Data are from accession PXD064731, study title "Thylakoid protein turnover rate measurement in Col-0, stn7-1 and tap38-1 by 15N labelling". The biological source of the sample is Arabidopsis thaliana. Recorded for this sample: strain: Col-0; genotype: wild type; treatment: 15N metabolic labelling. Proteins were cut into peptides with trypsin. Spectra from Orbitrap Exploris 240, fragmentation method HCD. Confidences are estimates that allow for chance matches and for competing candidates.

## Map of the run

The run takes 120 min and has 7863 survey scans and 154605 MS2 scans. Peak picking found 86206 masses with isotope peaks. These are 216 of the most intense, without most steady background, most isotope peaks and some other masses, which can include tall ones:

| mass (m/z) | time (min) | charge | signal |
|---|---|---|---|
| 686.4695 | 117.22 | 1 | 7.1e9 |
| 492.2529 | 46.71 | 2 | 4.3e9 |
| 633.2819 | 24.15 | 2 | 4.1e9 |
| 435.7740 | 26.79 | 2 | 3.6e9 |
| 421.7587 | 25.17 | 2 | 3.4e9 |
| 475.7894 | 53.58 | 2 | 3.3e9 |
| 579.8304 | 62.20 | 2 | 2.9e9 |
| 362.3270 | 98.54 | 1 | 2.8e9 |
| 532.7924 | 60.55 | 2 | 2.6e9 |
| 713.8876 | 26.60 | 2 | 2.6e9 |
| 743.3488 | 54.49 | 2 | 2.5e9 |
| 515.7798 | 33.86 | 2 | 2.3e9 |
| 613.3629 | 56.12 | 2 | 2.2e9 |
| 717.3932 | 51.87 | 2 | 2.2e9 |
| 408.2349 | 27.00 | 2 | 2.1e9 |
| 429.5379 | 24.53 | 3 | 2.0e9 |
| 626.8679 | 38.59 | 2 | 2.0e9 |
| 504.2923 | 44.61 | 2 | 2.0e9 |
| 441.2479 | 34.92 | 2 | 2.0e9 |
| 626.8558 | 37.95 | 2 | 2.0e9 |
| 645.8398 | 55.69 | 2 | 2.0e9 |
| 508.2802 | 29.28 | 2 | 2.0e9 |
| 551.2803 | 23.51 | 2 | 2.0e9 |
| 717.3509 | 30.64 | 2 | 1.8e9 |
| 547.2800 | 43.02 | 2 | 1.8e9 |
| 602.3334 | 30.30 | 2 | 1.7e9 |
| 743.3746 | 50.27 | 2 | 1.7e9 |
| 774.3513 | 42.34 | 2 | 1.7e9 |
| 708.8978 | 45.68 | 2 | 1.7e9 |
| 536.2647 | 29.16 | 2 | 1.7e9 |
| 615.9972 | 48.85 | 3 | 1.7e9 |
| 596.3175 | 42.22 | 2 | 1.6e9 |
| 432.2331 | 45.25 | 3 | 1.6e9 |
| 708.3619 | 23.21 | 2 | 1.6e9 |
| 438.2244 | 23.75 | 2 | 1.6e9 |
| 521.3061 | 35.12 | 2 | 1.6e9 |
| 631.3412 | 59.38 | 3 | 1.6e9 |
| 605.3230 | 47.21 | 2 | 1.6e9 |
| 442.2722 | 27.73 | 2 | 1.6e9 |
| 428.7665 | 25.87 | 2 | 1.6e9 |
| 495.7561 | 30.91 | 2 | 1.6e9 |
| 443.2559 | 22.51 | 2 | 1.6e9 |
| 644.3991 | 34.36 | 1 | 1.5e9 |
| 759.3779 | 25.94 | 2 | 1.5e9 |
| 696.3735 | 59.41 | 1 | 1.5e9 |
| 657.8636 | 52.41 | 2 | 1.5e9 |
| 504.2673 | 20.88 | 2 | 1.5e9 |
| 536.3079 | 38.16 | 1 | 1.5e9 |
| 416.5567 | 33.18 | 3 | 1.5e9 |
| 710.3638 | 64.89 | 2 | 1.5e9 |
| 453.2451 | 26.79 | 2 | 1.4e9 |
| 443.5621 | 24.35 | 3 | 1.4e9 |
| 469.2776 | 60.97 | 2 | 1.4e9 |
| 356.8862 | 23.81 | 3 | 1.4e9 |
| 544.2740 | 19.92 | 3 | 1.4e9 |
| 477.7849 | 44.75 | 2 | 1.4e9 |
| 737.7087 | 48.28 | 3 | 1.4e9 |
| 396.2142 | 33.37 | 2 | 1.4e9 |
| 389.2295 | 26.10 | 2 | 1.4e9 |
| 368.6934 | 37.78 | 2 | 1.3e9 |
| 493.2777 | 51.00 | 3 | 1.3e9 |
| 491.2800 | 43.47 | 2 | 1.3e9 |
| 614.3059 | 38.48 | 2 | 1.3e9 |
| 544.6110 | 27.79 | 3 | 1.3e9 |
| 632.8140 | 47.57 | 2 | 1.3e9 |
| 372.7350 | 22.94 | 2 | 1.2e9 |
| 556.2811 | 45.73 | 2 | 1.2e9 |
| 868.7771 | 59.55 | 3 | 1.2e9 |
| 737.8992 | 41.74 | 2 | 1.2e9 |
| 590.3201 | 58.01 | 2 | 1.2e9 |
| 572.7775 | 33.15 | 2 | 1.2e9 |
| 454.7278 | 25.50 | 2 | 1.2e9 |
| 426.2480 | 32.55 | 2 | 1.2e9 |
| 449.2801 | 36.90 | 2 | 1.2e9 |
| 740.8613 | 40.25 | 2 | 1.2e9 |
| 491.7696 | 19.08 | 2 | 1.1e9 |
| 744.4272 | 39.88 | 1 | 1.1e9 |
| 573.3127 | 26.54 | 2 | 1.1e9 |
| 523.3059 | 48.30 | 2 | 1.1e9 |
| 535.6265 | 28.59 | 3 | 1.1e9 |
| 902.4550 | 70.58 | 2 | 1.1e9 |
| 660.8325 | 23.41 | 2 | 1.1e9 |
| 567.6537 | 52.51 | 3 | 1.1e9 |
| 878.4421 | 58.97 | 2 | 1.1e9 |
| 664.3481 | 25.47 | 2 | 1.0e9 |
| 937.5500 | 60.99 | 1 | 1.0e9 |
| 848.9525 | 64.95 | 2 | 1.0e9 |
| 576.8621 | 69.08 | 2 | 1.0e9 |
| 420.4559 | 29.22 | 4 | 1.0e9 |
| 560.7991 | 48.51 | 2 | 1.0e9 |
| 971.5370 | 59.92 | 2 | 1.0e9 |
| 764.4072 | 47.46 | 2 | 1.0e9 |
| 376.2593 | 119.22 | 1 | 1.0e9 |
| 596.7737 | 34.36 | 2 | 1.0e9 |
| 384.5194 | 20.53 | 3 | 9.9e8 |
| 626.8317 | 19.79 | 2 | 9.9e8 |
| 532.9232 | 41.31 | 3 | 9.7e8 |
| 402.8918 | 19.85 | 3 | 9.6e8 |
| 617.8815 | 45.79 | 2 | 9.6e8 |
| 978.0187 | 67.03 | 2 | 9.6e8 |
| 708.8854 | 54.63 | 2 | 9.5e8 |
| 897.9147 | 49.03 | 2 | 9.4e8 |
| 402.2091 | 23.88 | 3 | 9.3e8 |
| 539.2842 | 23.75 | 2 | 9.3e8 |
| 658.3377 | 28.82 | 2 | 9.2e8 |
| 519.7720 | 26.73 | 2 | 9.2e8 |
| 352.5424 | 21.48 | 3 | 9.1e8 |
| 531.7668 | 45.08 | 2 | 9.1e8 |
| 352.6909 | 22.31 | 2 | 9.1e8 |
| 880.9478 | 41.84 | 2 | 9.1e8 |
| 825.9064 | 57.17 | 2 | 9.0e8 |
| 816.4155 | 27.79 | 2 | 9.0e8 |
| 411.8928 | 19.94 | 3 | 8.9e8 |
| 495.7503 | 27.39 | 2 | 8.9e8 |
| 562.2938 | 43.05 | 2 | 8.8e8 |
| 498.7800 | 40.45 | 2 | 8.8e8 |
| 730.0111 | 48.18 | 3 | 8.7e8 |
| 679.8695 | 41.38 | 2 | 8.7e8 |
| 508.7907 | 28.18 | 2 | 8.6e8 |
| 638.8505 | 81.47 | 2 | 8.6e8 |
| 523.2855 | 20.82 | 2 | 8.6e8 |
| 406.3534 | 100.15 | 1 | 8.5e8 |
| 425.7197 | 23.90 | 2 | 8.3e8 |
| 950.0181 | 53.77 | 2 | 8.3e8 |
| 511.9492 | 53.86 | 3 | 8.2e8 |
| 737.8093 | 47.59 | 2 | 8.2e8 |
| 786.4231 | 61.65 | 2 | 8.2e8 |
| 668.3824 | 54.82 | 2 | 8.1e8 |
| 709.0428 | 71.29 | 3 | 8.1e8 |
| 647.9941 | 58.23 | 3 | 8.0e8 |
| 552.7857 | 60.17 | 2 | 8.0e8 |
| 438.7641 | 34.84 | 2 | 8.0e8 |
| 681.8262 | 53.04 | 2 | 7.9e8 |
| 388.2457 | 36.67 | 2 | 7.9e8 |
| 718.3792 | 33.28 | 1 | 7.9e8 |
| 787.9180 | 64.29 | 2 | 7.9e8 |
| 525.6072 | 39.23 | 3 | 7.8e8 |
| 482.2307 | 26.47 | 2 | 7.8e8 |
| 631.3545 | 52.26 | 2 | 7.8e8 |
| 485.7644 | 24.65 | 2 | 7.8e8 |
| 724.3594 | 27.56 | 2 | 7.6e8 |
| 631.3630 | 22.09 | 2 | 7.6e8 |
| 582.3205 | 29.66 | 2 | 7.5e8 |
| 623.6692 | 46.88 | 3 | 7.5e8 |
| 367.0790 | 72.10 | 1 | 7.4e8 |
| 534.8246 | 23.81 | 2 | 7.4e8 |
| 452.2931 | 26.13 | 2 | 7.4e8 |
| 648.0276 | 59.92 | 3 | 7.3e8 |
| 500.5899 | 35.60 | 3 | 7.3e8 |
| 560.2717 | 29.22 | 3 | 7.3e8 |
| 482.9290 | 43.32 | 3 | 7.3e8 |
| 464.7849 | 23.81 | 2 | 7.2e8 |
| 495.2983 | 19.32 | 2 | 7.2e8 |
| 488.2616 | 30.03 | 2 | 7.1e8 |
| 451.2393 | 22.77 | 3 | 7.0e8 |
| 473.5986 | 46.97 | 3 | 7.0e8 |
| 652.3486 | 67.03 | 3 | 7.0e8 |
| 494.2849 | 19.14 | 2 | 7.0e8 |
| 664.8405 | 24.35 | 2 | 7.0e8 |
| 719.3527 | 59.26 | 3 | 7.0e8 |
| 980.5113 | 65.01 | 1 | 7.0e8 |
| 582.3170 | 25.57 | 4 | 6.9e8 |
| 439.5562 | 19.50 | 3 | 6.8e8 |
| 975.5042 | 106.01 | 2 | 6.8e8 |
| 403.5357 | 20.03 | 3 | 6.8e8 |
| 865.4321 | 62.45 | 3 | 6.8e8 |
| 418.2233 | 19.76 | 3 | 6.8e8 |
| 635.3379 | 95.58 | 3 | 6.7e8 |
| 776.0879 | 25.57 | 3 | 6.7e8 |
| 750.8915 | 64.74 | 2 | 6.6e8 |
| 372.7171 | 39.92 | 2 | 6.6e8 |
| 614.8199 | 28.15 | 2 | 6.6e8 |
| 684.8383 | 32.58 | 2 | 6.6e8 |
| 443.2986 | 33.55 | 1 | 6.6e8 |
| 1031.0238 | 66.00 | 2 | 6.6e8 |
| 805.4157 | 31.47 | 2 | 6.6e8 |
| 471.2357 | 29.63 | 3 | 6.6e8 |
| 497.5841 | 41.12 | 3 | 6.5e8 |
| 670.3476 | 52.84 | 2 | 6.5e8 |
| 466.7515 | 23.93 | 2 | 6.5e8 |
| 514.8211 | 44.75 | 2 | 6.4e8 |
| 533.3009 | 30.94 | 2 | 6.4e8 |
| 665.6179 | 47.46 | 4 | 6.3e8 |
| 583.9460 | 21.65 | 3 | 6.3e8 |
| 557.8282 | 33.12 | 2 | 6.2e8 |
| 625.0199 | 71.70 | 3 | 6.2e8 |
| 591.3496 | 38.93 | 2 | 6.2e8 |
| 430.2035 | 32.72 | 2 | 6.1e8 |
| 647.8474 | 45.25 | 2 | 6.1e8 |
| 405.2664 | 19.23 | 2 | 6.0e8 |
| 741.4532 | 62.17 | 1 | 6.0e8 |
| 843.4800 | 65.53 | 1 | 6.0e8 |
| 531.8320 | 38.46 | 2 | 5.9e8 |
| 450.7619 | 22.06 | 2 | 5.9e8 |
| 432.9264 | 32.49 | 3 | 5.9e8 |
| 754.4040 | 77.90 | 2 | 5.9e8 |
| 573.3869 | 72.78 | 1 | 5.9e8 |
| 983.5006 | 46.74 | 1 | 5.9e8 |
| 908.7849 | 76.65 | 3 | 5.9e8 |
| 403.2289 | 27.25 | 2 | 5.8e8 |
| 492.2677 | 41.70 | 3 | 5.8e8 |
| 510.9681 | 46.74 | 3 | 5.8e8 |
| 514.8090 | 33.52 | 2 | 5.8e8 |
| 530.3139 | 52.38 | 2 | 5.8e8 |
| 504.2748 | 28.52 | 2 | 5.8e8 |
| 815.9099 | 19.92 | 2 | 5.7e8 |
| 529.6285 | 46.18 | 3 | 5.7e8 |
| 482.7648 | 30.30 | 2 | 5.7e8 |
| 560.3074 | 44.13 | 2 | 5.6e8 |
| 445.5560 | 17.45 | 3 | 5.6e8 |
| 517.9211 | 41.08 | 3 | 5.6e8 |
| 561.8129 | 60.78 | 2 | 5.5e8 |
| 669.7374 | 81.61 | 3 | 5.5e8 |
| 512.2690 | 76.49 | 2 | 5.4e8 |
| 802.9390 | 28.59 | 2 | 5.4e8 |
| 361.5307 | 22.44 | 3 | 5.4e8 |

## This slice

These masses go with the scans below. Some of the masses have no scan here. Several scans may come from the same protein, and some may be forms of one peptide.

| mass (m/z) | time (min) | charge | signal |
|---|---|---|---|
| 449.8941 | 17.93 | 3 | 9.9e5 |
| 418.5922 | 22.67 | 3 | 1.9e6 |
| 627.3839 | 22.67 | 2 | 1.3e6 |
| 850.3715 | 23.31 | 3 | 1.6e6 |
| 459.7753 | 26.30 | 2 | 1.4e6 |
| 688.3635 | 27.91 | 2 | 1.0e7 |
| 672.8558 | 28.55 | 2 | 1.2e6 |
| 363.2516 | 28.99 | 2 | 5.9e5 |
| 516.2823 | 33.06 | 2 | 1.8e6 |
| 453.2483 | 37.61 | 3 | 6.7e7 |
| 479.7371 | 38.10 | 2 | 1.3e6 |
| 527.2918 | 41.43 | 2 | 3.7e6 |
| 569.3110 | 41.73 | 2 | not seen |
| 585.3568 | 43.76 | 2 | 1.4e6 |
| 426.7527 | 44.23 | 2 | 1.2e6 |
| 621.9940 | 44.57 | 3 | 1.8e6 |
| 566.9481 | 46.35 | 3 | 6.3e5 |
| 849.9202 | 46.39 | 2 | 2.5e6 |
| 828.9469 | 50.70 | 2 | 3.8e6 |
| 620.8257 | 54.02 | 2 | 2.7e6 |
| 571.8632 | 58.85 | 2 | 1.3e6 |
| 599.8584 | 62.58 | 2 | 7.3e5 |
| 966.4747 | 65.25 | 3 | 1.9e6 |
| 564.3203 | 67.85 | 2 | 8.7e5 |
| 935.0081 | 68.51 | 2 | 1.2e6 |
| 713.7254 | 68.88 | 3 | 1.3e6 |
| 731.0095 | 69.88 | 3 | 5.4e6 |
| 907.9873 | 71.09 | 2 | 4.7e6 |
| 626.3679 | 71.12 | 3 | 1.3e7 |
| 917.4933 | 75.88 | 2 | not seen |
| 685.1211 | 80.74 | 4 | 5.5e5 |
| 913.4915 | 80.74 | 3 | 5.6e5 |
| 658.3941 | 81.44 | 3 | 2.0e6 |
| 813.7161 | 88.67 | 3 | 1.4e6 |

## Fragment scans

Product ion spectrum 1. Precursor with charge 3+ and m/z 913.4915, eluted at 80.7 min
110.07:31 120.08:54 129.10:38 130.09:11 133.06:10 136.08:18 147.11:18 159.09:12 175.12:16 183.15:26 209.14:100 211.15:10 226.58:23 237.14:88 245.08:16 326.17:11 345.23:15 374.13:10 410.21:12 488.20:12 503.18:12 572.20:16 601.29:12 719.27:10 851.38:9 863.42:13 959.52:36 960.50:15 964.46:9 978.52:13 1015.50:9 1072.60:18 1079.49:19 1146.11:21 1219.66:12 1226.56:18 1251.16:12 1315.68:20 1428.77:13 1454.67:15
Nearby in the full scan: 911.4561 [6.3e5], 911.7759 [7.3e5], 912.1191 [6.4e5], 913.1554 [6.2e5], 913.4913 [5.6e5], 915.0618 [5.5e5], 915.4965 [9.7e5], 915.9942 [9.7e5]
Ranked matches:
* HVPIPIDFYQVLGAQTHFLTDGIR as its M+1 isotope: 0.90
Protein: Protein ACCUMULATION AND REPLICATION OF CHLOROPLASTS 6, chloroplastic (ARC6, Q9FIG9)
Explained peaks:
imm(H)	110.07
imm(F)	120.08
imm(Y)	136.08
y1+	175.12
internal PI-CO	183.15
a2+	209.14
internal PI	211.15
b2+	237.14
internal PID	326.17
y3+	345.23
y20++	1146.11
y22++	1251.16
y12+	1315.68
y13+	1428.77

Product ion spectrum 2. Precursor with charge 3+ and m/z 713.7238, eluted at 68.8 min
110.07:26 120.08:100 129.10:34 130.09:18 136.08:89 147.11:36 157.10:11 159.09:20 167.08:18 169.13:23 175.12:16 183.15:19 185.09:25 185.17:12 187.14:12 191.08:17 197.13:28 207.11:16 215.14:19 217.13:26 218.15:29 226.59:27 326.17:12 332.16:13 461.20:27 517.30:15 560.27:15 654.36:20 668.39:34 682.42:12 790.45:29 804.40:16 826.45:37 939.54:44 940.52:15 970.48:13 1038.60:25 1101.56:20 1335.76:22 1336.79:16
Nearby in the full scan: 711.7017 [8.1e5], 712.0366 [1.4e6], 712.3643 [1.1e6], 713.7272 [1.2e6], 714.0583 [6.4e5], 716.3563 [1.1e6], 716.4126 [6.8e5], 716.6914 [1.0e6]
Ranked matches:
* VPSFEPFPSLVLTAHGIEAK: 0.99
Protein: Quinolinate synthase, chloroplastic (QS, Q9FGS4)
Explained peaks:
imm(H)	110.07
imm(F)	120.08
y1-H2O+	129.10
y1-NH3+	130.09
y1+	147.11
internal PS-CO	157.10
internal PS-H2O	167.08
a2+	169.13
internal PS	185.09
internal LT-CO	187.14
b2+	197.13
internal LT	215.14
y2+	218.15
internal PSF	332.16
y5+	517.30
b5+	560.27
y6+	654.36
y13++	668.39
y15++	790.45
b7+	804.40
y8+	826.45
y9+	939.54
b9-H2O+	970.48
y10+	1038.60
b10+	1101.56
y13+	1335.76

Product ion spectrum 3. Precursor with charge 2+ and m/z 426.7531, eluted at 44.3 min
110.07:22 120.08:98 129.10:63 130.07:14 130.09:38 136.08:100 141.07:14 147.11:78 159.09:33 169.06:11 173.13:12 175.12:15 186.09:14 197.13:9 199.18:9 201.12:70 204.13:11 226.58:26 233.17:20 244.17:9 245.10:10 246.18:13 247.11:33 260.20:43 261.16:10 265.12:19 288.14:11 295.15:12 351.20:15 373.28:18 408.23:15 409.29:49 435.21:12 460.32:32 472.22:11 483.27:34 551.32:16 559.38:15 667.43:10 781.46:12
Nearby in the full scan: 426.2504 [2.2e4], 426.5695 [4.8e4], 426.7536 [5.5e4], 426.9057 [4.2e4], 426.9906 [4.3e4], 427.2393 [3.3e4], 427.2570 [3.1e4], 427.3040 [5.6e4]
Ranked matches:
* ANFFIIK: 0.85
Protein: Nuclear pore complex protein NUP205 (NUP205, F4KBW6)
Explained peaks:
imm(F)	120.08
y1-H2O+	129.10
y1-NH3+	130.09
y1+	147.11
b2-NH3+	169.06
b2+	186.09
y2+	260.20
y3+	373.28
internal FFI	408.23
y5+	667.43
y6+	781.46

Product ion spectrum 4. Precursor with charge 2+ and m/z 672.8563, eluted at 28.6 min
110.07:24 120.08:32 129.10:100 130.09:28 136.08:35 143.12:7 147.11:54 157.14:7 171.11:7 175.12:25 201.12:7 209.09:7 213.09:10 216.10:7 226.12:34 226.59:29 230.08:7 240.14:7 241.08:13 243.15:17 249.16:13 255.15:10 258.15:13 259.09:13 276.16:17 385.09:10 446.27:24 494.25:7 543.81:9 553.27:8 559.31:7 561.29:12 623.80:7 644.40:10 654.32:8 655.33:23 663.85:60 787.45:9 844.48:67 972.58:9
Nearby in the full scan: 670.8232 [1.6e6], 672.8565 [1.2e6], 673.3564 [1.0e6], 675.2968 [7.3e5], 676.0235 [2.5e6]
Ranked matches:
* EENKGLLDGLEK: 0.99
Protein: Homer protein (AXX17_At4g27900, A0A178UWF6)
Explained peaks:
y1-H2O+	129.10
y1-NH3+	130.09
internal GL-CO	143.12
y1+	147.11
internal GL	171.11
b2-H2O+	241.08
internal NK	243.15
y2-H2O+	258.15
b2+	259.09
y2+	276.16
y4+	446.27
y10++	543.81
y5+	561.29
p-H2O++	663.85
y8+	844.48
y9+	972.58

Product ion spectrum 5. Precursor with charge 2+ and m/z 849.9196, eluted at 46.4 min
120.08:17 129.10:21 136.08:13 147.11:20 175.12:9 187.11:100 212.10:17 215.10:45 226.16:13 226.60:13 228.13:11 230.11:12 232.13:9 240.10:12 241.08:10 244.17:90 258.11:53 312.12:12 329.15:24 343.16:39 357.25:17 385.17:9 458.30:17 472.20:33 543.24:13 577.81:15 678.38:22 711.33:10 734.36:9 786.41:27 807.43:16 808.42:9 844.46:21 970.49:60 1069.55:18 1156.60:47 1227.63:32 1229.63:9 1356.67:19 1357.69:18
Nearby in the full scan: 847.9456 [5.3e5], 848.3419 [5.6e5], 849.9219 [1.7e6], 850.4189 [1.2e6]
Ranked matches:
* DVQEASVYEGYTLPK: 0.99
Protein: Small ribosomal subunit protein eS26y (RPS26A, P49206) (or a close relative)
Explained peaks:
y1-H2O+	129.10
imm(Y)	136.08
y1+	147.11
a2+	187.11
b2+	215.10
y2-H2O+	226.16
internal VQ	228.13
internal QE-CO	230.11
internal QE-H2O	240.10
y2+	244.17
internal QE	258.11
internal QEA	329.15
b3+	343.16
y3+	357.25
y4+	458.30
b4+	472.20
b5+	543.24
y6+	678.38
b7-H2O+	711.33
y13-NH3++	734.36
y7+	807.43
y8+	970.49
y9+	1069.55
y10+	1156.60
y11+	1227.63
y12+	1356.67

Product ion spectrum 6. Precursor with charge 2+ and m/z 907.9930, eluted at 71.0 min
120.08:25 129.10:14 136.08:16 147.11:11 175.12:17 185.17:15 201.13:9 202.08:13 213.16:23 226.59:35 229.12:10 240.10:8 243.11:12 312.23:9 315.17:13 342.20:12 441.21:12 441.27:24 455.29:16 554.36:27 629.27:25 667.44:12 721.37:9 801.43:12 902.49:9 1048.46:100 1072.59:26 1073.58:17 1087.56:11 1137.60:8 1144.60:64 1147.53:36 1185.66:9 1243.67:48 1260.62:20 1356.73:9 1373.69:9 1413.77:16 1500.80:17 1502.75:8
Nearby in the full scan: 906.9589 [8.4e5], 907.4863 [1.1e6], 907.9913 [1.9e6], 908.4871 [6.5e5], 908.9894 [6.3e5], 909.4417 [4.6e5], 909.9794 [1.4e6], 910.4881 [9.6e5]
Ranked matches:
* NSLSGIVGNQVEELLSR: 0.99
Protein: Homer protein (AXX17_At4g27900, A0A178UWF6)
Explained peaks:
y1+	175.12
b2+	202.08
b3+	315.17
b5-H2O+	441.21
y9+	1087.56
y10+	1144.60
y11+	1243.67
y12+	1356.73
y13+	1413.77
y14+	1500.80

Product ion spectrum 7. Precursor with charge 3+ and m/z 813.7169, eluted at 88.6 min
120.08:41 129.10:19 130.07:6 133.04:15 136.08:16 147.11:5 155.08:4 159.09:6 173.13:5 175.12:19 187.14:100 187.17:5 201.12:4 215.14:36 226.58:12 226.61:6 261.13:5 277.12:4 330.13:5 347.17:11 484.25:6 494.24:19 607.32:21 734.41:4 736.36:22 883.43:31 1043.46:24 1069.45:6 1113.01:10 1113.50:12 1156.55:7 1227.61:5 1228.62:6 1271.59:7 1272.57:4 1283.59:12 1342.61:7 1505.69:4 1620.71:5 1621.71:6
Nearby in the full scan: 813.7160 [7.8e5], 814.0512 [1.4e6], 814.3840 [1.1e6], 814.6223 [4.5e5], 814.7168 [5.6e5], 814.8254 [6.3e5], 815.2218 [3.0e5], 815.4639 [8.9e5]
Ranked matches:
* TIVDDFKDYADLC(+57.02)FELFGDR: 0.99
Protein: Myrosinase 1 (TGG1, P37702)
Explained peaks:
imm(F)	120.08
imm(C(cam))	133.04
imm(Y)	136.08
y1+	175.12
a2+	187.14
b2+	215.14
internal FE	277.12
internal VDD	330.13
y3+	347.17
y4+	494.24
y5+	607.32
y6+	736.36
y7+	883.43
y8+	1043.46
y18++	1113.01
y9+	1156.55
y10+	1271.59
b11+	1283.59
y11+	1342.61
y12+	1505.69
y13+	1620.71
y13+ 13C	1621.71

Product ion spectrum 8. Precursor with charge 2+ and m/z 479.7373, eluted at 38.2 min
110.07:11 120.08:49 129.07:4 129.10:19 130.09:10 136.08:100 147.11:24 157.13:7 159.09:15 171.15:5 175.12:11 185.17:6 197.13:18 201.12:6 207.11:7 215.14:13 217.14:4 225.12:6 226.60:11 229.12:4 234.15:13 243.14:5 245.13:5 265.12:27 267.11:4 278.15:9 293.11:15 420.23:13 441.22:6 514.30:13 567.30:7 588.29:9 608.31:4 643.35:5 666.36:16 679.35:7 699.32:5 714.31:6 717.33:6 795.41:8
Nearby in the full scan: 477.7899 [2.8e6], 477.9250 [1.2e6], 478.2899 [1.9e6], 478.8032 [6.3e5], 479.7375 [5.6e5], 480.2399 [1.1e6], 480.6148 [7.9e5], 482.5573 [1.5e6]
Ranked matches:
* YEVFWSK: 0.99
Protein: Protein ACCUMULATION AND REPLICATION OF CHLOROPLASTS 6, chloroplastic (ARC6, Q9FIG9)
Explained peaks:
imm(F)	120.08
y1-H2O+	129.10
y1-NH3+	130.09
imm(Y)	136.08
y1+	147.11
imm(W)	159.09
internal EV-CO	201.12
internal EV	229.12
y2+	234.15
a2+	265.12
b2+	293.11
y3+	420.23
y4+	567.30
y5+	666.36
y6+	795.41

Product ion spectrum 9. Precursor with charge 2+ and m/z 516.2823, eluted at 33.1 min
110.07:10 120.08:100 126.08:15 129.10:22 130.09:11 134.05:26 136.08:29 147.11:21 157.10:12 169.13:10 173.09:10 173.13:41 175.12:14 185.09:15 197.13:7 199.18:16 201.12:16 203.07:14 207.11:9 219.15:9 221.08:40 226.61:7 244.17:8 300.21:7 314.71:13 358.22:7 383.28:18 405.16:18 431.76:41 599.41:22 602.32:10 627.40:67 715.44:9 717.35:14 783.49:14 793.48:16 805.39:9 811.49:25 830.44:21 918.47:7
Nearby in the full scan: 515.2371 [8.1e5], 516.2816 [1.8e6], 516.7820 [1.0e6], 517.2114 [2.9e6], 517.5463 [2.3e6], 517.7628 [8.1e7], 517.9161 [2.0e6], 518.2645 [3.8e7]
Ranked matches:
* LLRPFPSSD: 0.99
Protein: Homer protein (AXX17_At4g27900, A0A178UWF6)
Explained peaks:
imm(F)	120.08
y1+	134.05
internal PS-CO	157.10
internal PS	185.09
a2+	199.18
y2-H2O+	203.07
y2+	221.08
b3+	383.28
y4+	405.16
a5+	599.41
b5+	627.40
a7+	783.49
b7-H2O+	793.48
y7+	805.39
b7+	811.49
y8+	918.47

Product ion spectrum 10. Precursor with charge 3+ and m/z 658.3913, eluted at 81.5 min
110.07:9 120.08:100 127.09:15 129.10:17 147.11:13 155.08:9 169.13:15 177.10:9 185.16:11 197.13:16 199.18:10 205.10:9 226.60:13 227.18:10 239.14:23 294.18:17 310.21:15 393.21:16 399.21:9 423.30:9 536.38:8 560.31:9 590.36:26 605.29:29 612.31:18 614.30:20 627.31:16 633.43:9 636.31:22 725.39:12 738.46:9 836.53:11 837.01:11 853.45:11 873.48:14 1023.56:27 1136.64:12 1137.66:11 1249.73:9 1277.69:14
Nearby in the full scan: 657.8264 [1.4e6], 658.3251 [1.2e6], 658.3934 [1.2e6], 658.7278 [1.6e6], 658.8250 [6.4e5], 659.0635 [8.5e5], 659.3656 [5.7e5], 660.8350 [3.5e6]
Ranked matches:
* FGPPVLLLLGLQLHEAQK: 0.99
Protein: hypothetical protein (At3g10405, A0A384LNT5)
Explained peaks:
imm(H)	110.07
imm(F)	120.08
internal GP-CO	127.09
y1-H2O+	129.10
y1+	147.11
internal GP	155.08
internal PV-CO	169.13
a2+	177.10
internal PV	197.13
internal LL-CO	199.18
b2+	205.10
internal LL	227.18
internal PPV	294.18
internal PVL	310.21
b4+	399.21
internal PVLL	423.30
internal PVLLL	536.38
y10-NH3++	560.31
y16+++	590.36
y5+	612.31
internal PPVLLL	633.43
y6+	725.39
y13++	738.46
y15++	836.53
y7+	853.45
y9+	1023.56
y10+	1136.64
y11+	1249.73

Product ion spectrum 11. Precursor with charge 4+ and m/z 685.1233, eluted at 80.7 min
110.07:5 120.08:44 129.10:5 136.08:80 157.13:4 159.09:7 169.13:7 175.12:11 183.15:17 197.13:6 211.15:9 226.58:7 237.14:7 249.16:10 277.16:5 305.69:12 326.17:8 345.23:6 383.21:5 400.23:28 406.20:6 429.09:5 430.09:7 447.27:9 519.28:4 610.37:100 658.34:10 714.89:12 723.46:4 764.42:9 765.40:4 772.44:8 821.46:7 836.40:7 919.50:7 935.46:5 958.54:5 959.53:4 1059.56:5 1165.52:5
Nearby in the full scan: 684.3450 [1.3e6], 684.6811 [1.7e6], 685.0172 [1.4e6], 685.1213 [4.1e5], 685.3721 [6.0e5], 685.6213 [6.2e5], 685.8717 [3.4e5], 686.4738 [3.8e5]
Ranked matches:
* HVPIPIDFYQVLGAQTHFLTDGIR: 0.90
Protein: Protein ACCUMULATION AND REPLICATION OF CHLOROPLASTS 6, chloroplastic (ARC6, Q9FIG9)
Explained peaks:
imm(H)	110.07
imm(F)	120.08
imm(Y)	136.08
internal VP-CO	169.13
y1+	175.12
internal PI-CO	183.15
internal VP	197.13
internal PI	211.15
b2+	237.14
internal PID	326.17
y3+	345.23
b4+	447.27
y12++	658.34
y13++	714.89
y14++	764.42
b7+	772.44
y7+	821.46
b8+	919.50
y9+	1059.56
Another precursor seems to contribute: IYELMDAVDDYIPIPQR/3 at m/z 684.35, with b2+ 277.16, y3+ 400.23, b3+ 406.20, b4+ 519.28, y5+ 610.37, y6+ 723.46, b8+ 935.46, b10+ 1165.52

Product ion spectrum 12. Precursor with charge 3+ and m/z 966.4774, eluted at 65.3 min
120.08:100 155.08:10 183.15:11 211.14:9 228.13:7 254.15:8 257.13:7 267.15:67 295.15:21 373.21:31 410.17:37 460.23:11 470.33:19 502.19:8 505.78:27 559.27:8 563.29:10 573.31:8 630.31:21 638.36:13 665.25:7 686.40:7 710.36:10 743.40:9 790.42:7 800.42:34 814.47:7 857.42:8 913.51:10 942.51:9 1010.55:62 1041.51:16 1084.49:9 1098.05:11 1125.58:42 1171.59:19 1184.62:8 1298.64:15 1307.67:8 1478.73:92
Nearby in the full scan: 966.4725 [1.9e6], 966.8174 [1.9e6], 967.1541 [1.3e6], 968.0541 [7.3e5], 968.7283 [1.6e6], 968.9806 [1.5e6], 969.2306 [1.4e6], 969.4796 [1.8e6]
Ranked matches:
* DGEPGVFIAEAVRPSENFETNDYAIR as its M+1 isotope: 0.60
Protein: Protein ACCUMULATION AND REPLICATION OF CHLOROPLASTS 6, chloroplastic (ARC6, Q9FIG9), if the peptide is right
Explained peaks:
imm(F)	120.08
y18++	1041.51
y19++	1098.05
y20++	1171.59

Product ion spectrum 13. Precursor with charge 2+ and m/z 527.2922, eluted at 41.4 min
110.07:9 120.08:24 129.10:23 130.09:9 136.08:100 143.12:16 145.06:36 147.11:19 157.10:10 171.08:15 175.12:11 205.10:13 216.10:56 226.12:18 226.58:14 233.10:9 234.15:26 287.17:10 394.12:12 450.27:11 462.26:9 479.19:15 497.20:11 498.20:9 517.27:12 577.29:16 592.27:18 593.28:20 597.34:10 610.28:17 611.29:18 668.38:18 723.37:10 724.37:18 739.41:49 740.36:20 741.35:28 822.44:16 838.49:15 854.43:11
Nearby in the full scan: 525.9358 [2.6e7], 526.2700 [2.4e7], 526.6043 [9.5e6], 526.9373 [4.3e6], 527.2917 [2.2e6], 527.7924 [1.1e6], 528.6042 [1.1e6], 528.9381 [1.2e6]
Ranked matches:
* SGAVAAFGFVK: 0.99
Protein: Homer protein (AXX17_At4g27900, A0A178UWF6)
Explained peaks:
imm(F)	120.08
y1-H2O+	129.10
y1-NH3+	130.09
b2+	145.06
y1+	147.11
b3+	216.10
y4+	450.27
y5+	597.34
y6+	668.38
y7+	739.41
y8+	838.49

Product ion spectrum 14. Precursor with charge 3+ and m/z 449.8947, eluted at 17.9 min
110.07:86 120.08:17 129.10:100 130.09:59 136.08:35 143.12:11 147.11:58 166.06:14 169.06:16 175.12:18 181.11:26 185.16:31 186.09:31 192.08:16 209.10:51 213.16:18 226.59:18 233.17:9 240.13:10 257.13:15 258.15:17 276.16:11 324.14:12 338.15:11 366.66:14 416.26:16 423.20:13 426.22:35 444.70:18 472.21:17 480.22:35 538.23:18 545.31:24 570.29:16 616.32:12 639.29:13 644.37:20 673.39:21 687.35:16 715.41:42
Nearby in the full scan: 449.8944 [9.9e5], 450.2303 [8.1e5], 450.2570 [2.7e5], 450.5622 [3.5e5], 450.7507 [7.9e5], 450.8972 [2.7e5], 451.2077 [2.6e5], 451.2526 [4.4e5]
Ranked matches:
* AHDVDHGLNLEK: 0.99
Protein: K(+) efflux antiporter 2, chloroplastic (KEA2, O65272)
Explained peaks:
imm(H)	110.07
y1-H2O+	129.10
y1-NH3+	130.09
y1+	147.11
a2+	181.11
b2+	209.10
y2-H2O+	258.15
y2+	276.16
b6++	338.15
b7++	366.66
b4+	423.20
y11+++	426.22
b9++	480.22
b5+	538.23
y10++	570.29
y6+	673.39

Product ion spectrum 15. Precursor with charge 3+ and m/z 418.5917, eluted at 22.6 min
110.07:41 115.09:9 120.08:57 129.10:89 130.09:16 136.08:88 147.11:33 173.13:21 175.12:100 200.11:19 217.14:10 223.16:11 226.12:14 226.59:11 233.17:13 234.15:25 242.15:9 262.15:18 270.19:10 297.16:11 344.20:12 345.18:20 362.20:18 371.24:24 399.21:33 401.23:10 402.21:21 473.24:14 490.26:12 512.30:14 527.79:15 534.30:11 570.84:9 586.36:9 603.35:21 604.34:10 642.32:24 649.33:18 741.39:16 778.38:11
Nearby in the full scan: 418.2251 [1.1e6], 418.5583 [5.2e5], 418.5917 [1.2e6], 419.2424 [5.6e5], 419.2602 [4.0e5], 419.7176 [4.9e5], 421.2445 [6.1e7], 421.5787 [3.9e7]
Ranked matches:
* IKPQALLQQSK: 0.99
Protein: Peptidyl-prolyl cis-trans isomerase CYP21-3, mitochondrial (CYP21-3, Q94A16)
Explained peaks:
y1-H2O+	129.10
y1-NH3+	130.09
y1+	147.11
y2+	234.15
y3-H2O+	344.20
y3-NH3+	345.18
y3+	362.20
y4-NH3+	473.24
y4+	490.26
y10++	570.84
y5+	603.35

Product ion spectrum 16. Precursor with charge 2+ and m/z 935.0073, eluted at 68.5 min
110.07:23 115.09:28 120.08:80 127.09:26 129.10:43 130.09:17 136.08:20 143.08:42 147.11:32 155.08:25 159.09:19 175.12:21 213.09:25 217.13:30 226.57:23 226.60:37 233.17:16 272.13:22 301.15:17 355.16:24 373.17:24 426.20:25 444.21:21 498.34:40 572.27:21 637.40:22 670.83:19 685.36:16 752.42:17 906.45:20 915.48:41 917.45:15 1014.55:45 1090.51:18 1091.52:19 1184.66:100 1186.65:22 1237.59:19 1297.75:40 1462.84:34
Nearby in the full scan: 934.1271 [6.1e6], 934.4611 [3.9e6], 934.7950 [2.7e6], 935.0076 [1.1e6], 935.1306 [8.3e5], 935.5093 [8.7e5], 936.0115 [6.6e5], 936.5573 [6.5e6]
Ranked matches:
* AAETAQLGLVYDYTLLK: 0.99
Protein: Protein ACCUMULATION AND REPLICATION OF CHLOROPLASTS 6, chloroplastic (ARC6, Q9FIG9)
Explained peaks:
a2+	115.09
y1-H2O+	129.10
y1-NH3+	130.09
imm(Y)	136.08
b2+	143.08
y1+	147.11
b3+	272.13
internal TAQ	301.15
b4-H2O+	355.16
b4+	373.17
b5-H2O+	426.20
b5+	444.21
b6+	572.27
y5+	637.40
b7+	685.36
y6+	752.42
y7+	915.48
y8+	1014.55
y10+	1184.66
y11+	1297.75

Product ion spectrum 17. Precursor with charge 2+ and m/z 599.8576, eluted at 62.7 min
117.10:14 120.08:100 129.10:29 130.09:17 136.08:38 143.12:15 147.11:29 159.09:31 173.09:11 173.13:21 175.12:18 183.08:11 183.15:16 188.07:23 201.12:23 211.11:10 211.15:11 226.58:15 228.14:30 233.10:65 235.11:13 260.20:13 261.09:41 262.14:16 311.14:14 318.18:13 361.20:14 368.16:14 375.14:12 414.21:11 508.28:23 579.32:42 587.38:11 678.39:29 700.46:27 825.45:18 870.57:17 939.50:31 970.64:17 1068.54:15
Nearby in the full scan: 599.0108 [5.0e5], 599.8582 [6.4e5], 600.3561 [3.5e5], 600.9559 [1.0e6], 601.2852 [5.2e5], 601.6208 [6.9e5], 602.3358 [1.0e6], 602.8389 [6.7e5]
Ranked matches:
* EAQGILDLVIK: 0.99
Protein: Nuclear pore complex protein NUP205 (NUP205, F4KBW6)
Explained peaks:
y1-H2O+	129.10
y1-NH3+	130.09
y1+	147.11
a2+	173.09
b2-H2O+	183.08
y2+	260.20
b3-H2O+	311.14
b4-H2O+	368.16
y5+	587.38
y6+	700.46
y8+	870.57

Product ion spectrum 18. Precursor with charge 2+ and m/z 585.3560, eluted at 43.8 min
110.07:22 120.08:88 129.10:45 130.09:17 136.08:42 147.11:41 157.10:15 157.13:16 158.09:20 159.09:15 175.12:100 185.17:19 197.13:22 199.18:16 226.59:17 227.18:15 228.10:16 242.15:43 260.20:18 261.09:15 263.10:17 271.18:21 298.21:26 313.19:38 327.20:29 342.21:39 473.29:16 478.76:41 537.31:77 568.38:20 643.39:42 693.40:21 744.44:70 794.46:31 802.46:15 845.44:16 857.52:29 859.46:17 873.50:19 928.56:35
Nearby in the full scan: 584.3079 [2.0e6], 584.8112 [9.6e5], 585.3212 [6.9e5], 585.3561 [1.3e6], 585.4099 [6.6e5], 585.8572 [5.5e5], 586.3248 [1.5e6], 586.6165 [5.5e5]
Ranked matches:
* AAVAITGIIAGGR: 0.99
Protein: K(+) efflux antiporter 2, chloroplastic (KEA2, O65272)
Explained peaks:
y1-NH3+	158.09
y1+	175.12
b3+	242.15
internal IIA	298.21
b4+	313.19
y5+	473.29
y7+	643.39
y8+	744.44
y9+	857.52
y10+	928.56

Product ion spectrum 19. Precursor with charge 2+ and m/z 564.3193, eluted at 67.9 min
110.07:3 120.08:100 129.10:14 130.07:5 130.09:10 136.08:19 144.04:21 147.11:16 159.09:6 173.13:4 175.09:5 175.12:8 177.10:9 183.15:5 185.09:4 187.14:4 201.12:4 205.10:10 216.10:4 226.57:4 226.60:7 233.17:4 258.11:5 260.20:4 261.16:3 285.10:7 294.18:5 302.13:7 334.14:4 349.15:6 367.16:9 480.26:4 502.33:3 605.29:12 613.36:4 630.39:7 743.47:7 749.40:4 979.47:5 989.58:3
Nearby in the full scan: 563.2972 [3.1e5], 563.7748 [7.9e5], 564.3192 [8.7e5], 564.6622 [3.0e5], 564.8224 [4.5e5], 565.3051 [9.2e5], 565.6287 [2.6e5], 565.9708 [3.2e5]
Ranked matches:
* (-17.03)-QATTLQELLK: 0.99
Protein: Outer membrane OMP85 family protein (C24_LOCUS21258, A0A5S9Y1Z2)
Explained peaks:
y1-H2O+	129.10
y1-NH3+	130.09
y1+	147.11
y2+	260.20
b4-H2O+	367.16
y4+	502.33
y5-NH3+	613.36
y5+	630.39
y6+	743.47

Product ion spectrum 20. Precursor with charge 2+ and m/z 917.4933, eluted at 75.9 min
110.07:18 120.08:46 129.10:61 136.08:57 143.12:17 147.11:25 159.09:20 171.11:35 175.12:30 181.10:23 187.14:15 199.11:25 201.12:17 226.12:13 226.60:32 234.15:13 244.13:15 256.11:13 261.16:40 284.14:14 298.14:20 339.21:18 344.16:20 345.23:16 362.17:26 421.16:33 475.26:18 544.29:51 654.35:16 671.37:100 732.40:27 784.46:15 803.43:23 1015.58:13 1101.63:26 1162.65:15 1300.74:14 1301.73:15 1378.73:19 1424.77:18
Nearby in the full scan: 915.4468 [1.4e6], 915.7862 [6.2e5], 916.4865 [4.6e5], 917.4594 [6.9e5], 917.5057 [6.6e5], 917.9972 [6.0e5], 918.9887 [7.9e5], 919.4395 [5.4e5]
Ranked matches:
* GVLSVSEFVLAGDNLVSK: 0.85
Protein: Autophagy-related protein 3 (ATG3, Q0WWQ1)
Explained peaks:
imm(F)	120.08
a2+	129.10
y1+	147.11
y2+	234.15
b4-H2O+	339.21
b7-H2O+	654.35
y7+	732.40
y8+	803.43
y10+	1015.58
y11+	1162.65
y13+	1378.73

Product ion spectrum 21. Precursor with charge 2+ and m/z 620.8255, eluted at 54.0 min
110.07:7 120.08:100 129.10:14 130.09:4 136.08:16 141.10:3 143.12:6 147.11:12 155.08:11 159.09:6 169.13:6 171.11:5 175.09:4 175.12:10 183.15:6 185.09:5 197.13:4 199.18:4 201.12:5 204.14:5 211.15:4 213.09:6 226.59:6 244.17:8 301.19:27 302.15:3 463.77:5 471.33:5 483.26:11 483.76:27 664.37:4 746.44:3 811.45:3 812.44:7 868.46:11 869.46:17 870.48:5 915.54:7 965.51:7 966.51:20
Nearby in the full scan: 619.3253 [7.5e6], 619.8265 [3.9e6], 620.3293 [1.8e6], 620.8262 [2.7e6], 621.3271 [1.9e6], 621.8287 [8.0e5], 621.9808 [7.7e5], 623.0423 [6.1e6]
Ranked matches:
* AGFPGFSYLGPK: 0.99
Protein: Cytochrome oxidase assembly protein (At2g43780, A0A1P8AZ61)
Explained peaks:
imm(F)	120.08
y1-H2O+	129.10
y1-NH3+	130.09
imm(Y)	136.08
internal LG-CO	143.12
y1+	147.11
internal PG	155.08
internal LG	171.11
y2+	244.17
y3+	301.19
internal GFP	302.15
y9++	483.26
y6+	664.37
y8+	868.46
y9+	965.51

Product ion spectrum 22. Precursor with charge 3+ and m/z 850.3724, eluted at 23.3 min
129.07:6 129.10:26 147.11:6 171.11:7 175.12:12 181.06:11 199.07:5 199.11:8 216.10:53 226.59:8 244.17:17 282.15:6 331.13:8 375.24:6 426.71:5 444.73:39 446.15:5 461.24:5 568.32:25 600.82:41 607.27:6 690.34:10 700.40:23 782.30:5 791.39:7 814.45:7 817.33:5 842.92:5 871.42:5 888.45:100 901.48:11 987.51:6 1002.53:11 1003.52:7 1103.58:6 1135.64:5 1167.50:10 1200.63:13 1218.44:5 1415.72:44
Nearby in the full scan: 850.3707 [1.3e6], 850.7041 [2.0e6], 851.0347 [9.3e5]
Ranked matches:
* SQDDDDDKLGNDDEVPTTQEQGK: 0.90
Protein: 1-acyl-sn-glycerol-3-phosphate acyltransferase (At1g64355, Q8S9I8)
Explained peaks:
y1-H2O+	129.10
y1+	147.11
internal LG	171.11
b2-NH3+	199.07
internal PT	199.11
b2+	216.10
b3+	331.13
y8++	444.73
b4+	446.15
y4+	461.24
y6+	690.34
y7+	791.39
y8-NH3+	871.42
y8+	888.45
y9+	987.51
y21++	1167.50

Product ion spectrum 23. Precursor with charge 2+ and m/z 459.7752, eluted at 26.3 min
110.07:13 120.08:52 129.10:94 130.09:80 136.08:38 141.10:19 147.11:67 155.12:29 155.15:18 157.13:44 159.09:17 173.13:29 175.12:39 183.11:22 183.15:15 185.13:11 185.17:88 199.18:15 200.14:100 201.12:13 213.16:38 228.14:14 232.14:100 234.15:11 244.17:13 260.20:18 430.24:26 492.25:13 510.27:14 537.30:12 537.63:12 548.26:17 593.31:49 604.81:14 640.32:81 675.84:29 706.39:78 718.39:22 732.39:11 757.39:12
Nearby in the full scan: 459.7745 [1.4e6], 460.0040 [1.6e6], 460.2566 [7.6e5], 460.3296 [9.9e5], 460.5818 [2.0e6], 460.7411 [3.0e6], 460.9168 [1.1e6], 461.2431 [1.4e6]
Ranked matches:
* VIIYSPAR: 0.95
Protein: NADH dehydrogenase [ubiquinone] iron-sulfur protein 4, mitochondrial (FRO1, Q9FJW4)
Explained peaks:
imm(Y)	136.08
y1+	175.12
a2+	185.17
b2+	213.16
y4+	430.24
y5+	593.31
y6+	706.39

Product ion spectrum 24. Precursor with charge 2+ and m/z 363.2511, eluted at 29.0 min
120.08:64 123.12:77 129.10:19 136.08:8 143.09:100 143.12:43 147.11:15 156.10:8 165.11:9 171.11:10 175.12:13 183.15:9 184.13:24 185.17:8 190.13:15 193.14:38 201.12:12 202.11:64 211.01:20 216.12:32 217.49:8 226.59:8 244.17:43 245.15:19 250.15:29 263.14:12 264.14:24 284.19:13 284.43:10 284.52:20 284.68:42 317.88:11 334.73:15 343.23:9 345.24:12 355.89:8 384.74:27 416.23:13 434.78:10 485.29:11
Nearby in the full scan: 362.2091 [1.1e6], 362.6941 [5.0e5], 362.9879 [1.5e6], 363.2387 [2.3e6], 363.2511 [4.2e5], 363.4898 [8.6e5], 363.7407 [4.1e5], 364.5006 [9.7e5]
Ranked matches:
* GLVIVPK: 0.90
Protein: Serine/threonine-protein phosphatase BSL1 (BSL1, Q8L7U5)
Explained peaks:
y1-H2O+	129.10
a2+	143.12
y1+	147.11
b2+	171.11
y2+	244.17
y3+	343.23

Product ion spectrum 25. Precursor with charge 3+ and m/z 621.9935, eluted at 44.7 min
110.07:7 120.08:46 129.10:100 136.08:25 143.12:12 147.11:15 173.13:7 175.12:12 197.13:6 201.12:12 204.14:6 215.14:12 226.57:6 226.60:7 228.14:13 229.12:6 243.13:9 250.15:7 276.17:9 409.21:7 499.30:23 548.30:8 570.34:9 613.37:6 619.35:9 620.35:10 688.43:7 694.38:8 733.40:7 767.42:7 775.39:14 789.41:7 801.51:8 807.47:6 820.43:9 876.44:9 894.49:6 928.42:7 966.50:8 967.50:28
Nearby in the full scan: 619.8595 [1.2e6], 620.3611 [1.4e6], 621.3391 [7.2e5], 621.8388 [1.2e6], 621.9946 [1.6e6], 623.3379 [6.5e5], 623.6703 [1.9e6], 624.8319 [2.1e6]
Ranked matches:
* VSKPPQFGFSDDALISR: 0.90
Protein: Protein ACCUMULATION AND REPLICATION OF CHLOROPLASTS 6, chloroplastic (ARC6, Q9FIG9)
Explained peaks:
imm(F)	120.08
y1+	175.12
b6-H2O+	619.35
b7-NH3+	767.42
y14++	775.39
y7+	789.41
y8+	876.44

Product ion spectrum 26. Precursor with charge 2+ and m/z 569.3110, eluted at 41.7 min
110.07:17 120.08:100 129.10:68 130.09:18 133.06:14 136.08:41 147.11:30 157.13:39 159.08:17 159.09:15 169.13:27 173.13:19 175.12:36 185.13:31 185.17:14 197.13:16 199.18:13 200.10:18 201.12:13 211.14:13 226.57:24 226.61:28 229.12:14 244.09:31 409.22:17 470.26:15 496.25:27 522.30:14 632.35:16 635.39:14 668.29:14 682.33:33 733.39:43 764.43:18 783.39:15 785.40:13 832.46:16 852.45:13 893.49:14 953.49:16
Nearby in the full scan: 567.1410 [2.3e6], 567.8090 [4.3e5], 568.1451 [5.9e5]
Ranked matches:
* LATGLWYTGR: 0.99
Protein: Nuclear pore complex protein NUP205 (NUP205, F4KBW6)
Explained peaks:
imm(Y)	136.08
a2+	157.13
imm(W)	159.09
y1+	175.12
b2+	185.13
y4+	496.25
y5+	682.33
y7+	852.45
y8+	953.49

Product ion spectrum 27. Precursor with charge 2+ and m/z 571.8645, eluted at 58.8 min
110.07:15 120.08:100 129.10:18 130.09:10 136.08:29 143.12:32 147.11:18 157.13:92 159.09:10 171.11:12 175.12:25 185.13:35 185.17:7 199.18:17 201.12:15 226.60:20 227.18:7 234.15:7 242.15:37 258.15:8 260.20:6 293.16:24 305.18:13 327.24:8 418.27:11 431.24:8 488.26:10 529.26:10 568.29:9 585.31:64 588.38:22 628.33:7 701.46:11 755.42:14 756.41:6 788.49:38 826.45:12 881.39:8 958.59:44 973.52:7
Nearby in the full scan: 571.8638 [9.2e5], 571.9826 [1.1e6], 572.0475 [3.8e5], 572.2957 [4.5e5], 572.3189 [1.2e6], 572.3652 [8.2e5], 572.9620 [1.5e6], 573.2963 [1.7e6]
Ranked matches:
* ALGLSLGLIASK: 0.99
Protein: Outer membrane OMP85 family protein (C24_LOCUS21258, A0A5S9Y1Z2)
Explained peaks:
y1-H2O+	129.10
y1-NH3+	130.09
internal LG-CO	143.12
y1+	147.11
a2+	157.13
internal LG	171.11
b2+	185.13
internal LI-CO	199.18
internal LS	201.12
internal LI	227.18
y2+	234.15
b3+	242.15
internal GLS	258.15
y3+	305.18
y4+	418.27
y6+	588.38
y7+	701.46
y8+	788.49
y10+	958.59

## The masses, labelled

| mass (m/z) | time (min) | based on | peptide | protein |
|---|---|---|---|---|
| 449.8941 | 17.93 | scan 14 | AHDVDHGLNLEK | KEA2 |
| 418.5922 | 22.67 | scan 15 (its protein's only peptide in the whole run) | IKPQALLQQSK | CYP21-3 (rests on one peptide) |
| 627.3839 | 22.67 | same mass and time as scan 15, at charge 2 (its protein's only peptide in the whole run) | IKPQALLQQSK | CYP21-3 (rests on one peptide) |
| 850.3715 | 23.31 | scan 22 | SQDDDDDKLGNDDEVPTTQEQGK | 1-acyl-sn-glycerol-3-phosphate acyltransferase (Q8S9I8) |
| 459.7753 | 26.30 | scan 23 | VIIYSPAR | FRO1 |
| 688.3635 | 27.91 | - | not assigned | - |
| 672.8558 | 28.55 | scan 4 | EENKGLLDGLEK | Homer protein (A0A178UWF6) |
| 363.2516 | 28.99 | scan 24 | GLVIVPK | BSL1 |
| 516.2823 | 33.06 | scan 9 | LLRPFPSSD | Homer protein (A0A178UWF6) |
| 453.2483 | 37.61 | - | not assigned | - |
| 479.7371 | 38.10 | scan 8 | YEVFWSK | ARC6 |
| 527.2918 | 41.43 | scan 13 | SGAVAAFGFVK | Homer protein (A0A178UWF6) |
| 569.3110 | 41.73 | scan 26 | LATGLWYTGR | NUP205 |
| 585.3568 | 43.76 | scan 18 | AAVAITGIIAGGR | KEA2 |
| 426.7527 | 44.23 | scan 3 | ANFFIIK | NUP205 |
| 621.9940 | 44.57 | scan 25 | VSKPPQFGFSDDALISR | ARC6 |
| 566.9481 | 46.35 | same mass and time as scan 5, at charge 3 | DVQEASVYEGYTLPK | RPS26A (or a close relative) |
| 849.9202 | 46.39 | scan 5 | DVQEASVYEGYTLPK | RPS26A (or a close relative) |
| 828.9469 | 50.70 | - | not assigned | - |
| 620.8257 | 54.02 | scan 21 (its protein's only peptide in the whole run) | AGFPGFSYLGPK | Cytochrome oxidase assembly protein (A0A1P8AZ61) (rests on one peptide) |
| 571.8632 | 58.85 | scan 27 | ALGLSLGLIASK | Outer membrane OMP85 family protein (A0A5S9Y1Z2) |
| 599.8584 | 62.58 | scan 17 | EAQGILDLVIK | NUP205 |
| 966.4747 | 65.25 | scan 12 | DGEPGVFIAEAVRPSENFETNDYAIR as its M+1 isotope (uncertain) | ARC6, if the peptide is right |
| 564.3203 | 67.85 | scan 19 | (-17.03)-QATTLQELLK | Outer membrane OMP85 family protein (A0A5S9Y1Z2) |
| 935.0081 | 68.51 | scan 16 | AAETAQLGLVYDYTLLK | ARC6 |
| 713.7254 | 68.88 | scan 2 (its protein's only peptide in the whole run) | VPSFEPFPSLVLTAHGIEAK | QS (rests on one peptide) |
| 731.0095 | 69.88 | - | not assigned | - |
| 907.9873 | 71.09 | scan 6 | NSLSGIVGNQVEELLSR | Homer protein (A0A178UWF6) |
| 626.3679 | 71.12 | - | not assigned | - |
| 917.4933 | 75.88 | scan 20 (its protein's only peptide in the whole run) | GVLSVSEFVLAGDNLVSK | ATG3 (rests on one peptide) |
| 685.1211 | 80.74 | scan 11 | HVPIPIDFYQVLGAQTHFLTDGIR | ARC6 |
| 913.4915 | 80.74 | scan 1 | HVPIPIDFYQVLGAQTHFLTDGIR as its M+1 isotope | ARC6 |
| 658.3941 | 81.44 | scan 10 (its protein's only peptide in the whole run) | FGPPVLLLLGLQLHEAQK | hypothetical protein (A0A384LNT5) (rests on one peptide) |
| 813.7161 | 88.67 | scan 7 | TIVDDFKDYADLC(+57.02)FELFGDR | TGG1 |

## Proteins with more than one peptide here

- Scans 1, 8, 11, 16 and 25: 4 peptides of Protein ACCUMULATION AND REPLICATION OF CHLOROPLASTS 6, chloroplastic (ARC6, Q9FIG9). These scans cover residues 83-106, 113-129, 719-735 and 782-788 of its 801 residues. Scan 12 may belong here too.
- Scans 3, 17 and 26: 3 peptides of Nuclear pore complex protein NUP205 (NUP205, F4KBW6). These scans cover residues 118-127, 1372-1378 and 1380-1390 of its 1838 residues.
- Scans 4, 6, 9 and 13: 4 peptides of Homer protein (AXX17_At4g27900, A0A178UWF6). These scans cover residues 63-91, 239-249 and 300-308 of its 308 residues.
- Scans 14 and 18: 2 peptides of K(+) efflux antiporter 2, chloroplastic (KEA2, O65272). These scans cover residues 759-771 and 1073-1084 of its 1174 residues.
- Scans 19 and 27: 2 peptides of Outer membrane OMP85 family protein (C24_LOCUS21258, A0A5S9Y1Z2). These scans cover residues 101-110 and 240-251 of its 524 residues.